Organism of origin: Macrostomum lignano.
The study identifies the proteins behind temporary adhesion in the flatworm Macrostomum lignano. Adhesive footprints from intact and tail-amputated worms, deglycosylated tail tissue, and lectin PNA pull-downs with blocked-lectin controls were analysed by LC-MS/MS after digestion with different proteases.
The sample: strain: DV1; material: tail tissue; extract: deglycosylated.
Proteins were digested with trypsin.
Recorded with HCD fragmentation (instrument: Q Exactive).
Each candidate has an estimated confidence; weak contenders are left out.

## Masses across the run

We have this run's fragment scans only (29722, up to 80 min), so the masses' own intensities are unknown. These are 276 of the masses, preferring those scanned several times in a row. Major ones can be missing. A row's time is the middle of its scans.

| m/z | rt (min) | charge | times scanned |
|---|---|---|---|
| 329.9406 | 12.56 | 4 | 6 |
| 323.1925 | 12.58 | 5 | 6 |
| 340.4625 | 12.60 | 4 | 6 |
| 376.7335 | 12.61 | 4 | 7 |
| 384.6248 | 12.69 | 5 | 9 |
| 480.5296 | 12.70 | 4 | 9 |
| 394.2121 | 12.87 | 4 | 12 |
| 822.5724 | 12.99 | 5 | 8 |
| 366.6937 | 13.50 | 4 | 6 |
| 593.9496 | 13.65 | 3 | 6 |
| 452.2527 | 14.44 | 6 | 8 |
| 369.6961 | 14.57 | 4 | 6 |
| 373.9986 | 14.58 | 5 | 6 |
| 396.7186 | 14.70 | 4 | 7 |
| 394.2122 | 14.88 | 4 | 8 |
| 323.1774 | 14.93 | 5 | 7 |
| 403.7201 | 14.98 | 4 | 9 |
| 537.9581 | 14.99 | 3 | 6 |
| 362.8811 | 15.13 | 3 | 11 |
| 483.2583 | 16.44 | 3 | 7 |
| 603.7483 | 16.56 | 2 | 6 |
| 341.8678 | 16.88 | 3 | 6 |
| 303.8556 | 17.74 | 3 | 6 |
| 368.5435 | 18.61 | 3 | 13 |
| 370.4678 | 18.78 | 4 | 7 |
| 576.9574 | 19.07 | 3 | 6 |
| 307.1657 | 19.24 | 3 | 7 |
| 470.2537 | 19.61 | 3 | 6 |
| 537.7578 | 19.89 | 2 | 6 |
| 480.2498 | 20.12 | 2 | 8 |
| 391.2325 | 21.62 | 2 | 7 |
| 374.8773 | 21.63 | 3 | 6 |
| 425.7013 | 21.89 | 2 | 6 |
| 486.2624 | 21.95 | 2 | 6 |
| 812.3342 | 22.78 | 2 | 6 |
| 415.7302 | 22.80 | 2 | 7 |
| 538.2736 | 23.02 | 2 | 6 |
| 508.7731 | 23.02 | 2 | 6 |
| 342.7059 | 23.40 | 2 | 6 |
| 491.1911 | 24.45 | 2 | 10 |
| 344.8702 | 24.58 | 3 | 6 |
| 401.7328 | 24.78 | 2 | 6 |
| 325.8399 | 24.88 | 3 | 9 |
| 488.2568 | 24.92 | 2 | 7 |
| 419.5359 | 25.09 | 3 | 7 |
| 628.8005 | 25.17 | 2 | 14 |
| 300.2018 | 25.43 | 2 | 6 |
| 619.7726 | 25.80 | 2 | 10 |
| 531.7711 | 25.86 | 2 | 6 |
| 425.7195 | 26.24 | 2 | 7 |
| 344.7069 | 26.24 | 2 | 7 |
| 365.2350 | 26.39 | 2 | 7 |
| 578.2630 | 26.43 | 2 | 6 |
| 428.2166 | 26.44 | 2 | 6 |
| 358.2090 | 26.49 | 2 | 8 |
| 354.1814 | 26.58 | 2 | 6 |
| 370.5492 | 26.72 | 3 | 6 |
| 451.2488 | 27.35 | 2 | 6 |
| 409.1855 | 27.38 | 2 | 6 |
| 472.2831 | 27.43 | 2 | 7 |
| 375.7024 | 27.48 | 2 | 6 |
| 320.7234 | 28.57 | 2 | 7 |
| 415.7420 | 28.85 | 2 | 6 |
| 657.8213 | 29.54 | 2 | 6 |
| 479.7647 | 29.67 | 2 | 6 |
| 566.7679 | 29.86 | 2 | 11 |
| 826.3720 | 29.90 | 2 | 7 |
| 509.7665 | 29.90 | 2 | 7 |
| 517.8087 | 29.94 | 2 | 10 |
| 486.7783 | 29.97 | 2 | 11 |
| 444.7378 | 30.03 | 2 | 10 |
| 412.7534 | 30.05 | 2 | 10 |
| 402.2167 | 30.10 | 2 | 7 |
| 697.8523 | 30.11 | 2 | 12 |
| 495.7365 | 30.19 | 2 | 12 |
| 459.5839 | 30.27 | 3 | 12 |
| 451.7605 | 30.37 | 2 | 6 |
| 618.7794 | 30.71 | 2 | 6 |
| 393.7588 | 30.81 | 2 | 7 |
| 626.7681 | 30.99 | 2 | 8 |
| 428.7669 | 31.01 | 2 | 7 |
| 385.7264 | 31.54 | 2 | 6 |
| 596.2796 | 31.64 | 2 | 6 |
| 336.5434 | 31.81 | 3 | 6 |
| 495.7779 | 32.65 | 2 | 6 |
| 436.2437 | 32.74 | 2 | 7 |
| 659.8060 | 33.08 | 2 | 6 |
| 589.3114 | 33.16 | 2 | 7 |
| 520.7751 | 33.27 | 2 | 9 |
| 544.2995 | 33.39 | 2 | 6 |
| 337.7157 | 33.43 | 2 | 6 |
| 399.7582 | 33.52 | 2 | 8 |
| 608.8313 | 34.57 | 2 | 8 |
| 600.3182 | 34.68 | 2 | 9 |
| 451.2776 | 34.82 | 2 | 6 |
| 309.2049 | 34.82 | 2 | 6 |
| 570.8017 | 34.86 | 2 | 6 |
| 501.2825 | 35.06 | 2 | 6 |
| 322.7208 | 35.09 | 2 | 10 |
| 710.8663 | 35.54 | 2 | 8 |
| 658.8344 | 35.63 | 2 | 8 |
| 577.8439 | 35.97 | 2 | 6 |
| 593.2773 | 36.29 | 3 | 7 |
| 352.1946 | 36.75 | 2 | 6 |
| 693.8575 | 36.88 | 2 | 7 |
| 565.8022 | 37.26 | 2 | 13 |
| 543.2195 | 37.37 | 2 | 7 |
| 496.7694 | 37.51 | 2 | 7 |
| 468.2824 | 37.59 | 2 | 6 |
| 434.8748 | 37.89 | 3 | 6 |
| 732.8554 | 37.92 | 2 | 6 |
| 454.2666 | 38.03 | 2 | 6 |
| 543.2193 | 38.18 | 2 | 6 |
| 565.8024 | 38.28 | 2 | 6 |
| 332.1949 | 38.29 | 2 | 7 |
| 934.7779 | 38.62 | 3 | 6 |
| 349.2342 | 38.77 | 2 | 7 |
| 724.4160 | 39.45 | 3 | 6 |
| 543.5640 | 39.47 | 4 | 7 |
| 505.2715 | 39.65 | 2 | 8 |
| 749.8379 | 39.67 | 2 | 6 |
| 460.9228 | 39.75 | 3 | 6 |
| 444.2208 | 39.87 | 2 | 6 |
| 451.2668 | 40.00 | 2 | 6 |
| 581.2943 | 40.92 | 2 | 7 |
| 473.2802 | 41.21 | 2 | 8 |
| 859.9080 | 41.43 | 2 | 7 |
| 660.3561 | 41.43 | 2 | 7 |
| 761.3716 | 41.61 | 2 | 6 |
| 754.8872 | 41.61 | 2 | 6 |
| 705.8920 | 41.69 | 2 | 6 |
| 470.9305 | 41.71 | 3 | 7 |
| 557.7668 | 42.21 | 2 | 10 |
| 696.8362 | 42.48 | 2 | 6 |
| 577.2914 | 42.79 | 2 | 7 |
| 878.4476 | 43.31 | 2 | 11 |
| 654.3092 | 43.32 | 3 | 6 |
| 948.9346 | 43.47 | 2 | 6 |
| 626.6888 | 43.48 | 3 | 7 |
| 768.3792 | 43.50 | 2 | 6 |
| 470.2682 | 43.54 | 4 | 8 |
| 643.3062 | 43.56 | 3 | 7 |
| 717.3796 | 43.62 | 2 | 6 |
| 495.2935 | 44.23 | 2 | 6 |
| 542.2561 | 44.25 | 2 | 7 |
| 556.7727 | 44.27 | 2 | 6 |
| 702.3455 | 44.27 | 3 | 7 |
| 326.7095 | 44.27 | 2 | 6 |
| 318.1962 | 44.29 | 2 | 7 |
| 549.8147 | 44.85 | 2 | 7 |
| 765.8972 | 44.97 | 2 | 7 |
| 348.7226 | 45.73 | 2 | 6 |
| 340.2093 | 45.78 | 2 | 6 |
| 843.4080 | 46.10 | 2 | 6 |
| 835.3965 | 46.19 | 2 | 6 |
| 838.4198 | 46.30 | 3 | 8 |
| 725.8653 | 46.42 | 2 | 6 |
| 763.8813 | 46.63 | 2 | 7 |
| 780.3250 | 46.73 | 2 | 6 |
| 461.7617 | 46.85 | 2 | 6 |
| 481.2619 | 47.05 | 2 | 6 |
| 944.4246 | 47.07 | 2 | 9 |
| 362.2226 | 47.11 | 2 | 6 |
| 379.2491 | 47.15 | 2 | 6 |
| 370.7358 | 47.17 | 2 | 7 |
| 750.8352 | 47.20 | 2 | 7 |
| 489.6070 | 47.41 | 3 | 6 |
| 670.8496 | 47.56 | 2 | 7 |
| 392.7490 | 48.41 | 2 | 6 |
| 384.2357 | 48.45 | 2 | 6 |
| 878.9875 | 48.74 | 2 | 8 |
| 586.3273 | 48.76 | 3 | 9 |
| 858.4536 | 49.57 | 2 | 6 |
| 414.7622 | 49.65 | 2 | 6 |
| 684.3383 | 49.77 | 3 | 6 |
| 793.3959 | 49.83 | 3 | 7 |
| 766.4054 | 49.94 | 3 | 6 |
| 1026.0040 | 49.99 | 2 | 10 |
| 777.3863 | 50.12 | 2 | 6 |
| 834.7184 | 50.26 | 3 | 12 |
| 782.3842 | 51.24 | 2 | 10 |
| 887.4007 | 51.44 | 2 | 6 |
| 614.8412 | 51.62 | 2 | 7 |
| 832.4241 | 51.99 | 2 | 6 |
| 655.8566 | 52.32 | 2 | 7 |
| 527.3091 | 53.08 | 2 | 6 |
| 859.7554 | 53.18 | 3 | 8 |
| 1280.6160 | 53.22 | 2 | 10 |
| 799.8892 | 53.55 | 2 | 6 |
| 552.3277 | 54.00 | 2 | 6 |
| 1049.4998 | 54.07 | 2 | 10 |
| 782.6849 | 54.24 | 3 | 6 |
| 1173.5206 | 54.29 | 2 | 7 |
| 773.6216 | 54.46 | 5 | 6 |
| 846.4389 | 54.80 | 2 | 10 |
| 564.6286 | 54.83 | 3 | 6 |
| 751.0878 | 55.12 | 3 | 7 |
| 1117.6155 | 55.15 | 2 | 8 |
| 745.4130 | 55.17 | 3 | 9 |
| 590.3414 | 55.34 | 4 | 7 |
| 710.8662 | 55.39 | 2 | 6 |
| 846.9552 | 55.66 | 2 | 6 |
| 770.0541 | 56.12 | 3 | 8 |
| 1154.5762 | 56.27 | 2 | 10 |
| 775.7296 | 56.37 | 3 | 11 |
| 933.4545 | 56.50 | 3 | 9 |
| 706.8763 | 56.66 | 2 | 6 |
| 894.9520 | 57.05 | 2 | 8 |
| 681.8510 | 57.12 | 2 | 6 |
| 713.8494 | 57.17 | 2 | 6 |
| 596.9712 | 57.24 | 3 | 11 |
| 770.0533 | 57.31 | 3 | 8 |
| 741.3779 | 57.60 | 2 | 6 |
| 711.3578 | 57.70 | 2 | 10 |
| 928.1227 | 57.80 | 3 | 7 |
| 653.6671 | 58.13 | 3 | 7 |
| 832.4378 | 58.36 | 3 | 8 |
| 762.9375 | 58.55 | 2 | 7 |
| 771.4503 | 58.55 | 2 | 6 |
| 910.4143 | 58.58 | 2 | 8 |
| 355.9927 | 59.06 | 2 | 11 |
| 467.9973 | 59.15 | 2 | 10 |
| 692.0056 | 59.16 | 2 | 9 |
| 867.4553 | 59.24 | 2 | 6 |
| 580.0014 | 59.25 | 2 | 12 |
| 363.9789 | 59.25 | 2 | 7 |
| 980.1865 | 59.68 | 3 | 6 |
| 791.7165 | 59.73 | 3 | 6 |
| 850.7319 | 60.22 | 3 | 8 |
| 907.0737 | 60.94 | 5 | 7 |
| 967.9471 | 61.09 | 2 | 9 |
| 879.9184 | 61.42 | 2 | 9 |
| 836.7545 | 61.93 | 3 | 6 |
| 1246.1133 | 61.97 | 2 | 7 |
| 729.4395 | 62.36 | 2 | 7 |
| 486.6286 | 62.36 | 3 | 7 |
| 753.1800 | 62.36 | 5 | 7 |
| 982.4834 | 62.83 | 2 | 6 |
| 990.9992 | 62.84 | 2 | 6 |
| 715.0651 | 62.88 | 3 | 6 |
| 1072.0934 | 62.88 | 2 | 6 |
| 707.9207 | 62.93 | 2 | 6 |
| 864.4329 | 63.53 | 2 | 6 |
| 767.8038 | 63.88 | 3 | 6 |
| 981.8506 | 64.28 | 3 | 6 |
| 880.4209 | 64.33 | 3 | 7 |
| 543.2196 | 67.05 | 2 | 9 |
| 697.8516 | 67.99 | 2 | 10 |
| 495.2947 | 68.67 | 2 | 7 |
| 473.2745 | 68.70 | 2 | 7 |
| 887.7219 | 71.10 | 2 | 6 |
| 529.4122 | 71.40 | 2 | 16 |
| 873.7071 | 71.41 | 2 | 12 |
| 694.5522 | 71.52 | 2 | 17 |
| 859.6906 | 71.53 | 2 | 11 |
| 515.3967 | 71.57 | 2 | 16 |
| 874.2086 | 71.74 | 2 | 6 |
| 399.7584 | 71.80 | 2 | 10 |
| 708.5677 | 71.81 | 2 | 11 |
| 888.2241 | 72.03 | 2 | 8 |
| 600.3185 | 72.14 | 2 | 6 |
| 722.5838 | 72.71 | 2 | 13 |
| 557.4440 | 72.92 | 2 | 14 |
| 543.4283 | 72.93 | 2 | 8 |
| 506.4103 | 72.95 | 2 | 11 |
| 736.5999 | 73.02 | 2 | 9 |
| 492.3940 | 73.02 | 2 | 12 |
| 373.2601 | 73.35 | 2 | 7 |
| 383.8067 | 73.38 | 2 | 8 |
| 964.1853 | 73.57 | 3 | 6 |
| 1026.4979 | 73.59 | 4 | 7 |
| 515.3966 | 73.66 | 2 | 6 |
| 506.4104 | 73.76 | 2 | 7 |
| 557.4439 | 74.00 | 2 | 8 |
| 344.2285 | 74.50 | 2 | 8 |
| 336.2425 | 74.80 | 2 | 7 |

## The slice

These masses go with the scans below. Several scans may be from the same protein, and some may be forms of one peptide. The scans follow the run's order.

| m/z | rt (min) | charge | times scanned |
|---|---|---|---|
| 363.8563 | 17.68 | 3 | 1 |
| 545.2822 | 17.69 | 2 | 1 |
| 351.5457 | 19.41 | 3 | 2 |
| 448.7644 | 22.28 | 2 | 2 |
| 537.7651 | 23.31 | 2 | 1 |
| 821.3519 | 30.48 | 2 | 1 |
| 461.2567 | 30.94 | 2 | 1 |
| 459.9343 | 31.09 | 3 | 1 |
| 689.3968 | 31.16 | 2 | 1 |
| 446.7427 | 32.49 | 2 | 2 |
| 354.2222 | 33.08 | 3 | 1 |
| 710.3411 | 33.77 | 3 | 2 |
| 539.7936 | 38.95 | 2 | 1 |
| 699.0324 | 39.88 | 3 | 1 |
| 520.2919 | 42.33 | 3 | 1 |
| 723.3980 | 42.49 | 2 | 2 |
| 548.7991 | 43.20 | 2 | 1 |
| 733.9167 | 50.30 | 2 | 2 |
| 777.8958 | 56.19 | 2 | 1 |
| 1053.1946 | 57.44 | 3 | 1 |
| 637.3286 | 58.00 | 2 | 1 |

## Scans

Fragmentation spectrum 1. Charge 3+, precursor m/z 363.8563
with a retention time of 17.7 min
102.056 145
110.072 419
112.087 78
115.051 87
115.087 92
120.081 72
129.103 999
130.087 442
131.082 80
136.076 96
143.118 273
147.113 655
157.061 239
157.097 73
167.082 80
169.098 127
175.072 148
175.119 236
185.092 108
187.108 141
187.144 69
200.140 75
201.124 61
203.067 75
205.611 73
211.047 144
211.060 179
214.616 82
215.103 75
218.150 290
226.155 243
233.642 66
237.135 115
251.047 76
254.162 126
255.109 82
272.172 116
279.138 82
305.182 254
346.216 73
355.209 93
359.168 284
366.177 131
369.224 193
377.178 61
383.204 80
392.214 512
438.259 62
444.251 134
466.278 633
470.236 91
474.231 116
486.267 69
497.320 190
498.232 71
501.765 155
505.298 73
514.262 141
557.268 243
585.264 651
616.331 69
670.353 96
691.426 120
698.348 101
Possible peptides:
  SDRPELSSAK (high, 99%)
Fragment matches: 147.113 is y1, 218.150 is y2, 305.182 is y3, 392.214 is y4, 505.298 is y5, 444.251 is y8++, 501.765 is y9++, 203.067 is b2, 359.168 is b3, 585.264 is b5, 698.348 is b6, 129.103 is y1-H2O, 130.087 is y1-NH3, 200.140 is y2-H2O, 201.124 is y2-NH3, 616.331 is y6-H2O, 175.072 is a2, 557.268 is a5, 670.353 is a6, 383.204 is int. RPE, 498.232 is int. DRPE, 102.056 is immonium E, 112.087 is immonium R-NH3

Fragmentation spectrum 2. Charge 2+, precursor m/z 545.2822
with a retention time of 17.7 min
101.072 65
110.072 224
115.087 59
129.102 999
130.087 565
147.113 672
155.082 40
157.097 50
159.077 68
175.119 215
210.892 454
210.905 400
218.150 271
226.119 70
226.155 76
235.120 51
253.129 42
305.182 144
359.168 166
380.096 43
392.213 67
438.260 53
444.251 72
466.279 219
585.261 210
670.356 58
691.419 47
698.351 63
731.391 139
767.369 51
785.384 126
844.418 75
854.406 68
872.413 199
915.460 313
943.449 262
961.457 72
The same neutral mass as scan 1, at another charge and at about the same time. The peaks in common include scan 1's b3, b5, b6, y1, y2, y3, y4 and y8++.
Possible peptides:
  SDRPELSSAK (high, 99%)
Fragment matches: 147.113 is y1, 218.150 is y2, 305.182 is y3, 392.213 is y4, 731.391 is y7, 444.251 is y8++, 359.168 is b3, 585.261 is b5, 698.351 is b6, 785.384 is b7, 872.413 is b8, 943.449 is b9, 129.102 is y1-H2O, 130.087 is y1-NH3, 767.369 is b7-H2O, 854.406 is b8-H2O, 670.356 is a6, 844.418 is a8, 159.077 is int. SA

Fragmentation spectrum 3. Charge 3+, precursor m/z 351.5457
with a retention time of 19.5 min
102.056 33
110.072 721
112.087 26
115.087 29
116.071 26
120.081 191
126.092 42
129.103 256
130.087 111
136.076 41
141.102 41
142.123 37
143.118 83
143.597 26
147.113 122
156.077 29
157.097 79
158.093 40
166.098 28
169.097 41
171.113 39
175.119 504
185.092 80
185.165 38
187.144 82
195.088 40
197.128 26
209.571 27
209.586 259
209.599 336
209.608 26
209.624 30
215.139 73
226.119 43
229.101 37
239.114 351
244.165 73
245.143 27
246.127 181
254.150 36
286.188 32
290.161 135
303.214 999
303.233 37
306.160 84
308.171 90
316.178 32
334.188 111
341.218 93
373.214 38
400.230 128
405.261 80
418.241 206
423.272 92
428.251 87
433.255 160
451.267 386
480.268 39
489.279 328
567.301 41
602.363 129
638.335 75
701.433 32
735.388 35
Possible peptides:
  HTLVIADKR (high, 99%)
Fragment matches: 175.119 is y1, 303.214 is y2, 418.241 is y3, 209.624 is y3++, 489.279 is y4, 245.143 is y4++, 602.363 is y5, 701.433 is y6, 239.114 is b2, 451.267 is b4, 158.093 is y1-NH3, 286.188 is y2-NH3, 143.597 is y2-NH3++, 400.230 is y3-H2O, 334.188 is b3-H2O, 433.255 is b4-H2O, 423.272 is a4, 187.144 is int. TL-CO, 197.128 is int. TL-H2O, 215.139 is int. TL, 428.251 is int. IADK, 110.072 is immonium H, 112.087 is immonium R-NH3

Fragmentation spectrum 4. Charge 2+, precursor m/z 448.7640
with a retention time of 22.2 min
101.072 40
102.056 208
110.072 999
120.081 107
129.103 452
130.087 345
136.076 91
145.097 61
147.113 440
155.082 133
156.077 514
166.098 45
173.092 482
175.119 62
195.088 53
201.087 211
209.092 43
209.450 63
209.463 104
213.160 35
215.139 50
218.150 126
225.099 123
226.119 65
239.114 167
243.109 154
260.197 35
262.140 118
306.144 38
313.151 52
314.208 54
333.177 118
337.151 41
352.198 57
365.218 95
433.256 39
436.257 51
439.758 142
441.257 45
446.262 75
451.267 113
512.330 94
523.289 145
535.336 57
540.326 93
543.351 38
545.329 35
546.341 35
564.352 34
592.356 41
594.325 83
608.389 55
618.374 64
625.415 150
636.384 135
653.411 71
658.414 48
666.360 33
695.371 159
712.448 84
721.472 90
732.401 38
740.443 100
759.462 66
Compared with scan 3, this peptide measures about 156.10 Da lighter. Recurring here: that scan's b2 and b4. Moved by the same mass: that scan's y2 to 147.113 (y1 here), y3 to 262.140 (y2 here), y4 to 333.177 (y3 here), y5 to 446.262 (y4 here), y6 to 545.329 (y5 here).
Possible peptides:
  HTLVIADK (high, 99%)
Fragment matches: 147.113 is y1, 262.140 is y2, 333.177 is y3, 446.262 is y4, 545.329 is y5, 658.414 is y6, 759.462 is y7, 239.114 is b2, 352.198 is b3, 451.267 is b4, 564.352 is b5, 129.103 is y1-H2O, 130.087 is y1-NH3, 433.256 is b4-H2O, 546.341 is b5-H2O, 732.401 is b7-H2O, 439.758 is p-H2O++, 314.208 is int. TLV, 110.072 is immonium H

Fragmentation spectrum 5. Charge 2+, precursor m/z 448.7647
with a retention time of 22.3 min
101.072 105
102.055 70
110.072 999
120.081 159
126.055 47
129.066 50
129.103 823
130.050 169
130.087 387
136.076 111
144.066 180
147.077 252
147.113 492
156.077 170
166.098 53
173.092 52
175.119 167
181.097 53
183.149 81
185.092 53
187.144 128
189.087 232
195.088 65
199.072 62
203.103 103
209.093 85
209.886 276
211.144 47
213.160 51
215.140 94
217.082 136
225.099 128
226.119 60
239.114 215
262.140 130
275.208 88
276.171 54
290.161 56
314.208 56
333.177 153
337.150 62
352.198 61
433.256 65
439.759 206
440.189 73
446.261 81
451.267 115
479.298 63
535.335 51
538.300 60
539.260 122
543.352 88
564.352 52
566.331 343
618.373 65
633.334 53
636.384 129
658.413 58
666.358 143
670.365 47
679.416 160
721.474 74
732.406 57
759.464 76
Same precursor as scan 4 and at about the same time. The peaks in common include that scan's b4, b5, y1, y2, y3, y4, y6 and y7.
Possible peptides:
  HTLVIADK (high, 99%)
Fragment matches: 147.113 is y1, 262.140 is y2, 333.177 is y3, 446.261 is y4, 658.413 is y6, 759.464 is y7, 239.114 is b2, 352.198 is b3, 451.267 is b4, 564.352 is b5, 129.103 is y1-H2O, 130.087 is y1-NH3, 433.256 is b4-H2O, 732.406 is b7-H2O, 439.759 is p-H2O++, 314.208 is int. TLV, 110.072 is immonium H

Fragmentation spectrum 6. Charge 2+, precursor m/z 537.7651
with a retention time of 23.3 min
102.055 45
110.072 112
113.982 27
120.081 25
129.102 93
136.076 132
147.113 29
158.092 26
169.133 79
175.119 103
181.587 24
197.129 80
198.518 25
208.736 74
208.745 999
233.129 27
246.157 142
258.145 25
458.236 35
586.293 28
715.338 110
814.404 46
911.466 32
Possible peptides:
  YPVEQPDAR (high, 99%)
Fragment matches: 175.119 is y1, 246.157 is y2, 458.236 is y4, 586.293 is y5, 715.338 is y6, 814.404 is y7, 911.466 is y8, 158.092 is y1-NH3, 233.129 is a2, 102.055 is immonium E, 136.076 is immonium Y

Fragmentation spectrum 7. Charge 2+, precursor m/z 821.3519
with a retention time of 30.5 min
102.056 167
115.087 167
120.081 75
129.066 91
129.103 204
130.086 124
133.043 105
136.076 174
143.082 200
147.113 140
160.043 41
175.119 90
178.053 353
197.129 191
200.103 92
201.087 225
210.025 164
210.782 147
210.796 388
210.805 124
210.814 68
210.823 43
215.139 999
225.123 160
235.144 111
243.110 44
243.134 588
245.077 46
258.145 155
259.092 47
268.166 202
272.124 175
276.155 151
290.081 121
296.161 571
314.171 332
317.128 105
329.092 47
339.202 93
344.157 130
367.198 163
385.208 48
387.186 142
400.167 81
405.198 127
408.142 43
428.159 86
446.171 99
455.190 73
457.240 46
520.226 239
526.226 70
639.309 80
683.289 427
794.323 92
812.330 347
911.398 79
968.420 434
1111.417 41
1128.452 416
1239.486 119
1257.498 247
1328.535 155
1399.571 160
Possible peptides:
  ELAAEC[Carbamidomethyl]GVEYDEEK (high, 99%)
Fragment matches: 147.113 is y1, 276.155 is y2, 405.198 is y3, 520.226 is y4, 683.289 is y5, 812.330 is y6, 911.398 is y7, 968.420 is y8, 1128.452 is y9, 1257.498 is y10, 1328.535 is y11, 1399.571 is y12, 243.134 is b2, 314.171 is b3, 385.208 is b4, 129.103 is y1-H2O, 130.086 is y1-NH3, 258.145 is y2-H2O, 387.186 is y3-H2O, 794.323 is y6-H2O, 1111.417 is y9-NH3, 1239.486 is y10-H2O, 225.123 is b2-H2O, 296.161 is b3-H2O, 367.198 is b4-H2O, 102.056 is a1, 215.139 is a2, 115.087 is int. AA-CO, 143.082 is int. AA, 201.087 is int. AE, 245.077 is int. DE, 259.092 is int. EE, 272.124 is int. AAE, 290.081 is int. EC[Carbamidomethyl], 317.128 is int. C[Carbamidomethyl]GV, 408.142 is int. EYD, 446.171 is int. EC[Carbamidomethyl]GV, 133.043 is immonium C(cam), 136.076 is immonium Y

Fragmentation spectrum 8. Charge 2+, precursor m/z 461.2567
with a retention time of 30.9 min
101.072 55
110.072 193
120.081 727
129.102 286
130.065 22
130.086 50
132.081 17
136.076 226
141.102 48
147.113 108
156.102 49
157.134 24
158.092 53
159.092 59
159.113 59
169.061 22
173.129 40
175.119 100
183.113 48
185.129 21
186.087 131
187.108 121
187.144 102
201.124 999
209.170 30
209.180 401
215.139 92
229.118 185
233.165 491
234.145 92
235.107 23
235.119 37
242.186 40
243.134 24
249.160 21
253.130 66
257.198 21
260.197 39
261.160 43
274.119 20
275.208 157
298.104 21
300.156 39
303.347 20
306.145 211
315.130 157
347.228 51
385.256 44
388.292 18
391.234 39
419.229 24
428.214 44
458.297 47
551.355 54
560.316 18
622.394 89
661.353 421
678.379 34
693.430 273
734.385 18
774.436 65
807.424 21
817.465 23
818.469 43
Possible peptides:
  FIGQELSK (fairly high, 95%)
Fragment matches: 147.113 is y1, 234.145 is y2, 347.228 is y3, 661.353 is y6, 774.436 is y7, 261.160 is b2, 129.102 is y1-H2O, 130.086 is y1-NH3, 233.165 is a2, 315.130 is int. GQE, 428.214 is int. IGQE, 101.072 is immonium Q, 120.081 is immonium F
Further peaks fit a co-eluting peptide: DIAAYIKK (2+, m/z 461.27): 229.118 is b2, 275.208 is y2, 300.156 is b3, 388.292 is y3, 551.355 is y4, 622.394 is y5, 693.430 is y6

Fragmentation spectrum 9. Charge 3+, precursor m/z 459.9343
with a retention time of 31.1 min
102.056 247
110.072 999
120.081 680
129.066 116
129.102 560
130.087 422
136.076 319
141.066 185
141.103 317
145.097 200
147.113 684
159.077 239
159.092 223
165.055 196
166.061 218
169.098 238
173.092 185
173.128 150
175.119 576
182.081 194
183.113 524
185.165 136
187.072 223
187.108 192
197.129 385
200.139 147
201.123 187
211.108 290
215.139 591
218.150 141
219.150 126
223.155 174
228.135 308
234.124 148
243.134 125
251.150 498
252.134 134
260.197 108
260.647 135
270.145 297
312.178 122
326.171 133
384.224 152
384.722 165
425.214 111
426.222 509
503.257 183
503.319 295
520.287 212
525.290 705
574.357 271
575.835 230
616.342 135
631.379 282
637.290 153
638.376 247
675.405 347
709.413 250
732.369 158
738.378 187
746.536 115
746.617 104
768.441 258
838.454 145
Possible peptides:
  LNPATLHAVTAAAK (fairly high, 90%)
Fragment matches: 147.113 is y1, 218.150 is y2, 145.097 is y3++, 631.379 is y7, 768.441 is y8, 384.722 is y8++, 575.835 is y12++, 384.224 is y12+++, 228.135 is b2, 616.342 is b13++, 129.102 is y1-H2O, 130.087 is y1-NH3, 201.123 is y2-NH3, 211.108 is b2-NH3, 200.139 is a2, 252.134 is int. PAT-H2O, 270.145 is int. PAT, 520.287 is int. PATLH, 110.072 is immonium H

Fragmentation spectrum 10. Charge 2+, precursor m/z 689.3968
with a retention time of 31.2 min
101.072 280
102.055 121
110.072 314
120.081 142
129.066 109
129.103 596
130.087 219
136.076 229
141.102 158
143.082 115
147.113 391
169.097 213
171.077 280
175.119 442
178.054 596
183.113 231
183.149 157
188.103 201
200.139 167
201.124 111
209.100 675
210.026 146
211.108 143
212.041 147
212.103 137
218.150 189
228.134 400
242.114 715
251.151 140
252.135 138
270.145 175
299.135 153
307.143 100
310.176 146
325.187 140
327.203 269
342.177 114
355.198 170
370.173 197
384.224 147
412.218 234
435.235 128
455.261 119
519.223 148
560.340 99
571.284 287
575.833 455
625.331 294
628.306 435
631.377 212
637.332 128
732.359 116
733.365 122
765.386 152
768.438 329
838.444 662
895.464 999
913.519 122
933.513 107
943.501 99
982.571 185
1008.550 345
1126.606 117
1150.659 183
The same neutral mass as scan 9, in a different charge state and at about the same time. Shared peaks include scan 9's b2, y1, y2, y7, y8 and y12++.
Possible peptides:
  LNPATLHAVTAAAK (high, 99%)
Fragment matches: 147.113 is y1, 218.150 is y2, 560.340 is y6, 631.377 is y7, 768.438 is y8, 982.571 is y10, 1150.659 is y12, 575.833 is y12++, 228.134 is b2, 325.187 is b3, 129.103 is y1-H2O, 130.087 is y1-NH3, 201.124 is y2-NH3, 211.108 is b2-NH3, 200.139 is a2, 252.135 is int. PAT-H2O, 270.145 is int. PAT, 110.072 is immonium H

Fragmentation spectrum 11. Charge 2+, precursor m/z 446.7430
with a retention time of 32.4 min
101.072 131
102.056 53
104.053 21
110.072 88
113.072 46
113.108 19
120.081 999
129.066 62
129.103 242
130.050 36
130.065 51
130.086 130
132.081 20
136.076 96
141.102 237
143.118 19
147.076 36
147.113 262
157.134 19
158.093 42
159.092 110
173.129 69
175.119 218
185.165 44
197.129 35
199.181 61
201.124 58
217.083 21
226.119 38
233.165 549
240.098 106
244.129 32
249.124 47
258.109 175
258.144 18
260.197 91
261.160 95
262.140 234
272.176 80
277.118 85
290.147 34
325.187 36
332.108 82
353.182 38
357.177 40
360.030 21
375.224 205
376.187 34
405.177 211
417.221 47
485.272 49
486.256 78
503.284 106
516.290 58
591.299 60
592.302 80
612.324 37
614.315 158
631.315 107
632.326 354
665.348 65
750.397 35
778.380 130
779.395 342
Possible peptides:
  LFEQIDK (high, 99%)
Fragment matches: 147.113 is y1, 262.140 is y2, 375.224 is y3, 503.284 is y4, 632.326 is y5, 779.395 is y6, 261.160 is b2, 129.103 is y1-H2O, 130.086 is y1-NH3, 244.129 is y2-H2O, 485.272 is y4-H2O, 486.256 is y4-NH3, 614.315 is b5-NH3, 233.165 is a2, 240.098 is int. EQ-H2O, 249.124 is int. FE-CO, 258.109 is int. EQ, 277.118 is int. FE, 357.177 is int. QID, 405.177 is int. FEQ, 101.072 is immonium Q, 102.056 is immonium E, 120.081 is immonium F

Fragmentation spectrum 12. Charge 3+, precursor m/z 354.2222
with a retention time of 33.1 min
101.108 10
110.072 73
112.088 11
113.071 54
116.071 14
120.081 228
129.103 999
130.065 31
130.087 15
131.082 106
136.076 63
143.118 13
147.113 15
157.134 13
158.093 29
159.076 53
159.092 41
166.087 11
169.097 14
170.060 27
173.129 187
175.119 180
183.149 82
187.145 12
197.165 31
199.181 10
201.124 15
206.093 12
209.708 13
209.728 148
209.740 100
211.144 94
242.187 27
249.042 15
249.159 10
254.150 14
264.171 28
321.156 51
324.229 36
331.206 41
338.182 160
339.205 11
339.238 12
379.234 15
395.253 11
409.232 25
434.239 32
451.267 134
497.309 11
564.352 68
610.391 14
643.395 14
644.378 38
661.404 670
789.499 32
Possible peptides:
  ASLKPLLYR (high, 99%)
Fragment matches: 175.119 is y1, 338.182 is y2, 451.267 is y3, 564.352 is y4, 661.404 is y5, 331.206 is y5++, 789.499 is y6, 395.253 is y6++, 159.076 is b2, 497.309 is b5, 249.159 is b5++, 610.391 is b6, 158.093 is y1-NH3, 321.156 is y2-NH3, 434.239 is y3-NH3, 644.378 is y5-NH3, 254.150 is b3-H2O, 131.082 is a2, 173.129 is int. SL-CO, 183.149 is int. PL-CO, 201.124 is int. SL, 211.144 is int. PL, 242.187 is int. LK, 324.229 is int. PLL, 339.238 is int. LKP, 101.108 is immonium K, 112.088 is immonium R-NH3, 136.076 is immonium Y

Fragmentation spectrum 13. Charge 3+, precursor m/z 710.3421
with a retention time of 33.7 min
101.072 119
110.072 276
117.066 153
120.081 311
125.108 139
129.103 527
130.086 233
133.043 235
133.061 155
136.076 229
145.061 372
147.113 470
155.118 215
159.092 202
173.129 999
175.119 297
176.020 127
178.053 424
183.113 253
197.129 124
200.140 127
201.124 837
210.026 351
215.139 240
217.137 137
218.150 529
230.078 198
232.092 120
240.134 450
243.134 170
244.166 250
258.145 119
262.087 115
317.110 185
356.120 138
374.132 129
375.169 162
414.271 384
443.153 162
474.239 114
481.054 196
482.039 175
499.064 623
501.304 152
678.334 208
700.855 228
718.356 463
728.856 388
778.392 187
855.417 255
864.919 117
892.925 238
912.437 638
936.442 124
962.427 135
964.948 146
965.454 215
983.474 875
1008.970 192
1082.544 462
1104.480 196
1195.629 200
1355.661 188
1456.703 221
Possible peptides:
  LSGSGGDVTC[Carbamidomethyl]LVAGHGC[Carbamidomethyl]SPVAK (high, 99%)
Fragment matches: 147.113 is y1, 218.150 is y2, 414.271 is y4, 501.304 is y5, 718.356 is y7, 855.417 is y8, 912.437 is y9, 983.474 is y10, 1082.544 is y11, 1195.629 is y12, 1355.661 is y13, 678.334 is y13++, 1456.703 is y14, 728.856 is y14++, 778.392 is y15++, 892.925 is y18++, 936.442 is y19++, 964.948 is y20++, 201.124 is b2, 258.145 is b3, 129.103 is y1-H2O, 130.086 is y1-NH3, 200.140 is y2-H2O, 183.113 is b2-H2O, 240.134 is b3-H2O, 173.129 is a2, 117.066 is int. SG-CO, 145.061 is int. SG, 197.129 is int. PV, 230.078 is int. GGD, 232.092 is int. SGS, 262.087 is int. TC[Carbamidomethyl], 317.110 is int. SGGD, 375.169 is int. TC[Carbamidomethyl]L, 474.239 is int. VTC[Carbamidomethyl]L, 110.072 is immonium H, 133.043 is immonium C(cam), 965.454 is y20++ isotope

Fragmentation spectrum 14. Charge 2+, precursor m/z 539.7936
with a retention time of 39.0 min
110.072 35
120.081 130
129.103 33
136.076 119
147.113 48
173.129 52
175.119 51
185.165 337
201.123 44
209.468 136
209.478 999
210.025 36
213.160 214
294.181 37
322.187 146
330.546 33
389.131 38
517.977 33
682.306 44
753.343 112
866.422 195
Possible peptides:
  VLLADSDAFK (high, 99%)
Fragment matches: 147.113 is y1, 294.181 is y2, 682.306 is y6, 753.343 is y7, 866.422 is y8, 213.160 is b2, 129.103 is y1-H2O, 185.165 is a2, 389.131 is int. ADSD, 120.081 is immonium F

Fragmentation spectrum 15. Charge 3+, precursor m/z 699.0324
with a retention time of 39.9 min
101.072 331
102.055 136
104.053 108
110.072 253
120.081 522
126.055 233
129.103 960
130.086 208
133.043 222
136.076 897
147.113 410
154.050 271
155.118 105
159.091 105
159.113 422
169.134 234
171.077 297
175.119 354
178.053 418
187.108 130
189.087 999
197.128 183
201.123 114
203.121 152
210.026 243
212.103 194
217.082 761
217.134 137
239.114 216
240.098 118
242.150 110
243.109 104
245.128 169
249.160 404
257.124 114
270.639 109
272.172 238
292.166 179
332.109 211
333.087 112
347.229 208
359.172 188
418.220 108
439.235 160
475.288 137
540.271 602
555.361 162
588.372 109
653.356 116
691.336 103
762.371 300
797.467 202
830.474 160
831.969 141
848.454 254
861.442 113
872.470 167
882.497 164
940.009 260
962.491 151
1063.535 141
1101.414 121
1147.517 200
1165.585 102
Possible peptides:
  SEDTFVRPVYAGNALQTVK (fairly high, 90%)
Fragment matches: 147.113 is y1, 347.229 is y3, 475.288 is y4, 588.372 is y5, 830.474 is y8, 831.969 is y15++, 882.497 is y16++, 940.009 is y17++, 217.082 is b2, 332.109 is b3, 129.103 is y1-H2O, 130.086 is y1-NH3, 189.087 is a2, 243.109 is int. AGN, 101.072 is immonium Q, 102.055 is immonium E, 120.081 is immonium F, 136.076 is immonium Y

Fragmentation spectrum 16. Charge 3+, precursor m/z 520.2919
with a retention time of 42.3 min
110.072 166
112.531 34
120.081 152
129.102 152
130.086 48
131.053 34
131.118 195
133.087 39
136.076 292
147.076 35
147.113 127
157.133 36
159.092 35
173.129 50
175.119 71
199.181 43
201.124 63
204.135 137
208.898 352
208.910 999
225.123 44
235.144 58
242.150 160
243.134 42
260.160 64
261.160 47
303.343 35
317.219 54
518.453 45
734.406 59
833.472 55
Possible peptides:
  LQFSHIVSSATALGK (fairly high, 90%)
Fragment matches: 147.113 is y1, 204.135 is y2, 317.219 is y3, 734.406 is y8, 833.472 is y9, 242.150 is b2, 129.102 is y1-H2O, 130.086 is y1-NH3, 225.123 is b2-NH3, 110.072 is immonium H, 120.081 is immonium F

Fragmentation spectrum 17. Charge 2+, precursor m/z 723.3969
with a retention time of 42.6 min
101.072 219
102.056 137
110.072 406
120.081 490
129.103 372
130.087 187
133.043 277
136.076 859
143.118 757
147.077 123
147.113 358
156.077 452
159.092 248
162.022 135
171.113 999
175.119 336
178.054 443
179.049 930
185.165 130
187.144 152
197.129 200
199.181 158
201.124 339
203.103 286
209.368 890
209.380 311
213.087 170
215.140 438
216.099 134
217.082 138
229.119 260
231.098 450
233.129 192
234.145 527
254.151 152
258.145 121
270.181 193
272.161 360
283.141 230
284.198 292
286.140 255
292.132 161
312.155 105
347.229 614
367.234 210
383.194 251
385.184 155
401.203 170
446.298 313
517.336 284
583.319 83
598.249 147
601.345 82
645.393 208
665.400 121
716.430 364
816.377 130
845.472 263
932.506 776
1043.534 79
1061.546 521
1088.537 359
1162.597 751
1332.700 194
Possible peptides:
  IGITESEAQAVLSK (high, 99%)
Fragment matches: 147.113 is y1, 234.145 is y2, 347.229 is y3, 446.298 is y4, 517.336 is y5, 645.393 is y6, 716.430 is y7, 845.472 is y8, 932.506 is y9, 1061.546 is y10, 1162.597 is y11, 1332.700 is y13, 171.113 is b2, 284.198 is b3, 129.103 is y1-H2O, 130.087 is y1-NH3, 1043.534 is y10-H2O, 367.234 is b4-H2O, 143.118 is a2, 254.151 is int. GIT-H2O, 272.161 is int. GIT, 401.203 is int. GITE, 101.072 is immonium Q, 102.056 is immonium E

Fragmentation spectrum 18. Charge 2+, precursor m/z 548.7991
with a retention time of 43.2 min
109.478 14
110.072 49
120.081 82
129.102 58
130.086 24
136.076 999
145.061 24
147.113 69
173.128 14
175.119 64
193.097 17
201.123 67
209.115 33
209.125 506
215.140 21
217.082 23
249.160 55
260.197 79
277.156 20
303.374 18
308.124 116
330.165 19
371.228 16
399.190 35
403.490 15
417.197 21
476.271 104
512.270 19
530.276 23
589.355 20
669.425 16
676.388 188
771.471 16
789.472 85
Possible peptides:
  SGYLSLSELK (high, 99%)
Fragment matches: 147.113 is y1, 260.197 is y2, 476.271 is y4, 589.355 is y5, 676.388 is y6, 789.472 is y7, 145.061 is b2, 308.124 is b3, 129.102 is y1-H2O, 130.086 is y1-NH3, 371.228 is y3-H2O, 173.128 is int. LS-CO, 201.123 is int. LS, 217.082 is int. SE, 249.160 is int. YL-CO, 277.156 is int. YL, 330.165 is int. LSE, 417.197 is int. SLSE, 136.076 is immonium Y

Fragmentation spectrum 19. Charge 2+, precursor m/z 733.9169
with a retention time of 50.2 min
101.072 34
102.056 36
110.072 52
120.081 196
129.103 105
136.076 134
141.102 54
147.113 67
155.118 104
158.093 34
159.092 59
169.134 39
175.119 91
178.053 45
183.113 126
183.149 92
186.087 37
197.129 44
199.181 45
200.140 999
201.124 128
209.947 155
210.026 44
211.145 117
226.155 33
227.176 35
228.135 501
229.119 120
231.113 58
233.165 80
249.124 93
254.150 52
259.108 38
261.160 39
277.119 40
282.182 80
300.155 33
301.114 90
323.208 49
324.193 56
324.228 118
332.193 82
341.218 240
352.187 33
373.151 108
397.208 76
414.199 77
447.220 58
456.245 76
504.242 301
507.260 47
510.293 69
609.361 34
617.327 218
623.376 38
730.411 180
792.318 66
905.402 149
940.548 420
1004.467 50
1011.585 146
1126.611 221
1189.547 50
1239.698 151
Possible peptides:
  NLLDAPIIIGDNAK (high, 99%)
Fragment matches: 147.113 is y1, 332.193 is y3, 447.220 is y4, 504.242 is y5, 617.327 is y6, 730.411 is y7, 940.548 is y9, 1011.585 is y10, 1126.611 is y11, 1239.698 is y12, 228.135 is b2, 341.218 is b3, 456.245 is b4, 129.103 is y1-H2O, 201.124 is y2-NH3, 323.208 is b3-H2O, 324.193 is b3-NH3, 200.140 is a2, 158.093 is int. NA-CO, 183.149 is int. PI-CO, 186.087 is int. NA, 199.181 is int. LL-CO, 211.145 is int. PI, 227.176 is int. LL, 229.119 is int. LD, 282.182 is int. API, 300.155 is int. LDA, 301.114 is int. DNA, 324.228 is int. PII, 397.208 is int. LDAP, 609.361 is int. PIIIGD

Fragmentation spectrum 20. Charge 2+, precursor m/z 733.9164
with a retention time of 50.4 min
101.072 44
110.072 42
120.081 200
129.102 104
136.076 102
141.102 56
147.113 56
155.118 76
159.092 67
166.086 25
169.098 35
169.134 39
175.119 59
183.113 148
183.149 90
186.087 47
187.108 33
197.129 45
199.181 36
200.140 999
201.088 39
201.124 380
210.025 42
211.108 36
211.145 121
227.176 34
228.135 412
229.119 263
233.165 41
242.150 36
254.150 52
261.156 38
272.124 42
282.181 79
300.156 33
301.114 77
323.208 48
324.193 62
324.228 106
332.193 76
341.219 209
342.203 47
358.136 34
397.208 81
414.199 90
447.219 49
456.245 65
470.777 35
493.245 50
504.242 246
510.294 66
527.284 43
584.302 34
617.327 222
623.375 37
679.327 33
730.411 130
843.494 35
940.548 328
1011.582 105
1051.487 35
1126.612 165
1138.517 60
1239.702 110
Same precursor as scan 19 and at about the same time. The peaks in common include that scan's y4, y5, y6, y7, y9, y10, y11 and y12.
Possible peptides:
  NLLDAPIIIGDNAK (high, 99%)
Fragment matches: 147.113 is y1, 332.193 is y3, 447.219 is y4, 504.242 is y5, 617.327 is y6, 730.411 is y7, 843.494 is y8, 940.548 is y9, 470.777 is y9++, 1011.582 is y10, 1126.612 is y11, 1239.702 is y12, 228.135 is b2, 341.219 is b3, 456.245 is b4, 527.284 is b5, 129.102 is y1-H2O, 201.124 is y2-NH3, 211.108 is b2-NH3, 323.208 is b3-H2O, 324.193 is b3-NH3, 200.140 is a2, 141.102 is int. AP-CO, 169.098 is int. AP, 183.149 is int. PI-CO, 186.087 is int. NA, 199.181 is int. LL-CO, 211.145 is int. PI, 227.176 is int. LL, 229.119 is int. LD, 282.181 is int. API, 300.156 is int. LDA, 301.114 is int. DNA, 324.228 is int. PII, 342.203 is int. LLD, 358.136 is int. GDNA, 397.208 is int. LDAP

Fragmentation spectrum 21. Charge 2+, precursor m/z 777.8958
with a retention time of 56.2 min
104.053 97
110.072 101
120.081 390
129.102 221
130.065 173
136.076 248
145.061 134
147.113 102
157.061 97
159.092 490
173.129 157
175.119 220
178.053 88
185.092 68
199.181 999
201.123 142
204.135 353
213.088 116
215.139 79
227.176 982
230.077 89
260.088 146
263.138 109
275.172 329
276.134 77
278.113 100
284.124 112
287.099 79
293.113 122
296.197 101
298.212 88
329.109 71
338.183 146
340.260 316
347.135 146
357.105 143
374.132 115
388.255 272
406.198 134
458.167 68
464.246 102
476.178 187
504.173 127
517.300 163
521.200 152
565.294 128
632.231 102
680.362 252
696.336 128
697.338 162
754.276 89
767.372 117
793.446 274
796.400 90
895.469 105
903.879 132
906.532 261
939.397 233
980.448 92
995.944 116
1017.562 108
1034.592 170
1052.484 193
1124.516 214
Possible peptides:
  SGDNFQLLYELAGK (high, 99%)
Fragment matches: 147.113 is y1, 204.135 is y2, 275.172 is y3, 388.255 is y4, 517.300 is y5, 680.362 is y6, 793.446 is y7, 906.532 is y8, 1034.592 is y9, 145.061 is b2, 260.088 is b3, 374.132 is b4, 521.200 is b5, 129.102 is y1-H2O, 1017.562 is y9-NH3, 357.105 is b4-NH3, 504.173 is b5-NH3, 632.231 is b6-NH3, 287.099 is int. GDN, 406.198 is int. LYE, 120.081 is immonium F, 136.076 is immonium Y

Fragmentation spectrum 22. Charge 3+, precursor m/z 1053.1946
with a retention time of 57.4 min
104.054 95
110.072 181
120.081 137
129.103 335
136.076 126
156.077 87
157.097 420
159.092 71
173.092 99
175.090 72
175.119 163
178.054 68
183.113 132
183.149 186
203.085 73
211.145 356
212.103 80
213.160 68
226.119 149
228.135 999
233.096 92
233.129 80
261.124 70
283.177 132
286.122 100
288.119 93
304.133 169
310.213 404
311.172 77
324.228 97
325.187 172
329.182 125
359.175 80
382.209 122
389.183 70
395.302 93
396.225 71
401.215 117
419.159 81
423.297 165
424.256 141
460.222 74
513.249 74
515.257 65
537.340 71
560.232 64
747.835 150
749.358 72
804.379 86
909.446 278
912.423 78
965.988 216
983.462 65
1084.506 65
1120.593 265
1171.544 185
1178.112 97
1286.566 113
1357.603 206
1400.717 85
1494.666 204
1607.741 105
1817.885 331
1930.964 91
Possible peptides:
  GVAMTADSANPLVLPILHADSTAYSFNPER (high, 99%)
Fragment matches: 175.119 is y1, 401.215 is y3, 515.257 is y4, 749.358 is y6, 912.423 is y7, 983.462 is y8, 1084.506 is y9, 1171.544 is y10, 1286.566 is y11, 1357.603 is y12, 1494.666 is y13, 747.835 is y13++, 1607.741 is y14, 804.379 is y14++, 1817.885 is y16, 909.446 is y16++, 1930.964 is y17, 965.988 is y17++, 1120.593 is y20++, 157.097 is b2, 228.135 is b3, 359.175 is b4, 460.222 is b5, 513.249 is b6-H2O, 129.103 is a2, 173.092 is int. TA, 175.090 is int. AM-CO, 183.149 is int. PL-CO, 203.085 is int. AM, 211.145 is int. PL, 212.103 is int. NP, 213.160 is int. LV, 233.096 is int. MT, 286.122 is int. AMT-H2O, 288.119 is int. TAD, 304.133 is int. AMT, 310.213 is int. PLV, 324.228 is int. LPI, 325.187 is int. NPL, 396.225 is int. ANPL, 419.159 is int. MTAD, 423.297 is int. PLVL, 424.256 is int. NPLV, 104.054 is immonium M, 110.072 is immonium H, 120.081 is immonium F, 136.076 is immonium Y

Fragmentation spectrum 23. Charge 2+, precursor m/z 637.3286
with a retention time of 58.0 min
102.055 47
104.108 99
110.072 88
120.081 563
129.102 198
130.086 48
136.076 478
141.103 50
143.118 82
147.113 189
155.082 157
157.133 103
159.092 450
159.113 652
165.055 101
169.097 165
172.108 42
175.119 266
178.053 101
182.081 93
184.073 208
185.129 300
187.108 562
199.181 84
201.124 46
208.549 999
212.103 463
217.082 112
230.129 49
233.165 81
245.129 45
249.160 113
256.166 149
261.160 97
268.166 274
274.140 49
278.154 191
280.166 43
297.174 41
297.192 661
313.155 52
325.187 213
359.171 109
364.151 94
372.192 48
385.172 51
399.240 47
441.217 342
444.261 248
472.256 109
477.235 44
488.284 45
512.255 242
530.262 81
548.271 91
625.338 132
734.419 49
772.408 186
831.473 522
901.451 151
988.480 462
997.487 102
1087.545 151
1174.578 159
Possible peptides:
  VSVSEFLAYMK (high, 99%)
Fragment matches: 147.113 is y1, 278.154 is y2, 441.217 is y3, 512.255 is y4, 625.338 is y5, 772.408 is y6, 901.451 is y7, 988.480 is y8, 1087.545 is y9, 1174.578 is y10, 187.108 is b2, 129.102 is y1-H2O, 130.086 is y1-NH3, 169.097 is b2-H2O, 268.166 is b3-H2O, 159.113 is a2, 157.133 is int. LA-CO, 185.129 is int. LA, 217.082 is int. SE, 233.165 is int. FL-CO, 261.160 is int. FL, 274.140 is int. SVS, 364.151 is int. SEF, 477.235 is int. SEFL, 102.055 is immonium E, 120.081 is immonium F, 136.076 is immonium Y

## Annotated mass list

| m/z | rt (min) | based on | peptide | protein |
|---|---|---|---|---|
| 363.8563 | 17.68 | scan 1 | SDRPELSSAK | Electron transfer flavoprotein alpha/beta-subunit N-terminal domain-containing protein (A0A267G3A3) |
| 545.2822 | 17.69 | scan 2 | SDRPELSSAK | Electron transfer flavoprotein alpha/beta-subunit N-terminal domain-containing protein (A0A267G3A3) |
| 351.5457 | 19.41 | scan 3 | HTLVIADKR | Dolichyl-diphosphooligosaccharide--protein glycosyltransferase 48 kDa subunit (A0A267FM10) |
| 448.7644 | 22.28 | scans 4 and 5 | HTLVIADK | Dolichyl-diphosphooligosaccharide--protein glycosyltransferase 48 kDa subunit (A0A267FM10) |
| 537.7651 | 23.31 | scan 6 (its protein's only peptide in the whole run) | YPVEQPDAR | Cadherin domain-containing protein (A0A1I8JCM0) (rests on one peptide) |
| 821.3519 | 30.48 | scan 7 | ELAAEC[Carbamidomethyl]GVEYDEEK | Dolichyl-diphosphooligosaccharide--protein glycosyltransferase 48 kDa subunit (A0A267FM10) |
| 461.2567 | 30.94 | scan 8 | FIGQELSK | Electron transfer flavoprotein alpha/beta-subunit N-terminal domain-containing protein (A0A267G3A3) |
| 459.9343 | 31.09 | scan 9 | LNPATLHAVTAAAK | Electron transfer flavoprotein alpha/beta-subunit N-terminal domain-containing protein (A0A267G3A3) |
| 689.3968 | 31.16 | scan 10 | LNPATLHAVTAAAK | Electron transfer flavoprotein alpha/beta-subunit N-terminal domain-containing protein (A0A267G3A3) |
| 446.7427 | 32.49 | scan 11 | LFEQIDK | EF-hand domain-containing protein (A0A267GJF4) |
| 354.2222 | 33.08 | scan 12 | ASLKPLLYR | Dolichyl-diphosphooligosaccharide--protein glycosyltransferase 48 kDa subunit (A0A267FM10) |
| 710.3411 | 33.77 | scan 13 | LSGSGGDVTC[Carbamidomethyl]LVAGHGC[Carbamidomethyl]SPVAK | Electron transfer flavoprotein alpha/beta-subunit N-terminal domain-containing protein (A0A267G3A3) |
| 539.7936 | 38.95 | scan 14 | VLLADSDAFK | Electron transfer flavoprotein alpha/beta-subunit N-terminal domain-containing protein (A0A267G3A3) |
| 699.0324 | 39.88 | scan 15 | SEDTFVRPVYAGNALQTVK | Electron transfer flavoprotein alpha/beta-subunit N-terminal domain-containing protein (A0A267G3A3) |
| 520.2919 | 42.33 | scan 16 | LQFSHIVSSATALGK | Electron transfer flavoprotein alpha/beta-subunit N-terminal domain-containing protein (A0A267G3A3) |
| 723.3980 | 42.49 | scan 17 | IGITESEAQAVLSK | EF-hand domain-containing protein (A0A267GJF4) |
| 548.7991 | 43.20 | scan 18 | SGYLSLSELK | EF-hand domain-containing protein (A0A267GJF4) |
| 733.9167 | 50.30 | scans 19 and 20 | NLLDAPIIIGDNAK | Dolichyl-diphosphooligosaccharide--protein glycosyltransferase 48 kDa subunit (A0A267FM10) |
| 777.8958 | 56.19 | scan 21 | SGDNFQLLYELAGK | Electron transfer flavoprotein alpha/beta-subunit N-terminal domain-containing protein (A0A267G3A3) |
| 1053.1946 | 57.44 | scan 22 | GVAMTADSANPLVLPILHADSTAYSFNPER | Dolichyl-diphosphooligosaccharide--protein glycosyltransferase 48 kDa subunit (A0A267FM10) |
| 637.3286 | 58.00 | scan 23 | VSVSEFLAYMK | EF-hand domain-containing protein (A0A267GJF4) |

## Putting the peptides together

- Scans 1, 2, 8, 9, 10, 13, 14, 15, 16 and 21: 8 peptides of Electron transfer flavoprotein alpha/beta-subunit N-terminal domain-containing protein (BOX15_Mlig014121g3, A0A267G3A3). These scans cover residues 94-129, 140-149, 167-181, 204-222, 265-282 and 293-306 of its 397 residues.
- Scans 3, 4, 5, 7, 12, 19, 20 and 22: 6 peptides of Dolichyl-diphosphooligosaccharide--protein glycosyltransferase 48 kDa subunit (BOX15_Mlig024858g2, A0A267FM10). These scans cover residues 144-157 and 174-235 of its 473 residues.
- Scans 11, 17, 18 and 23: 4 peptides of EF-hand domain-containing protein (BOX15_Mlig023125g1, A0A267GJF4). These scans cover residues 12-18, 21-30, 36-49 and 58-68 of its 68 residues.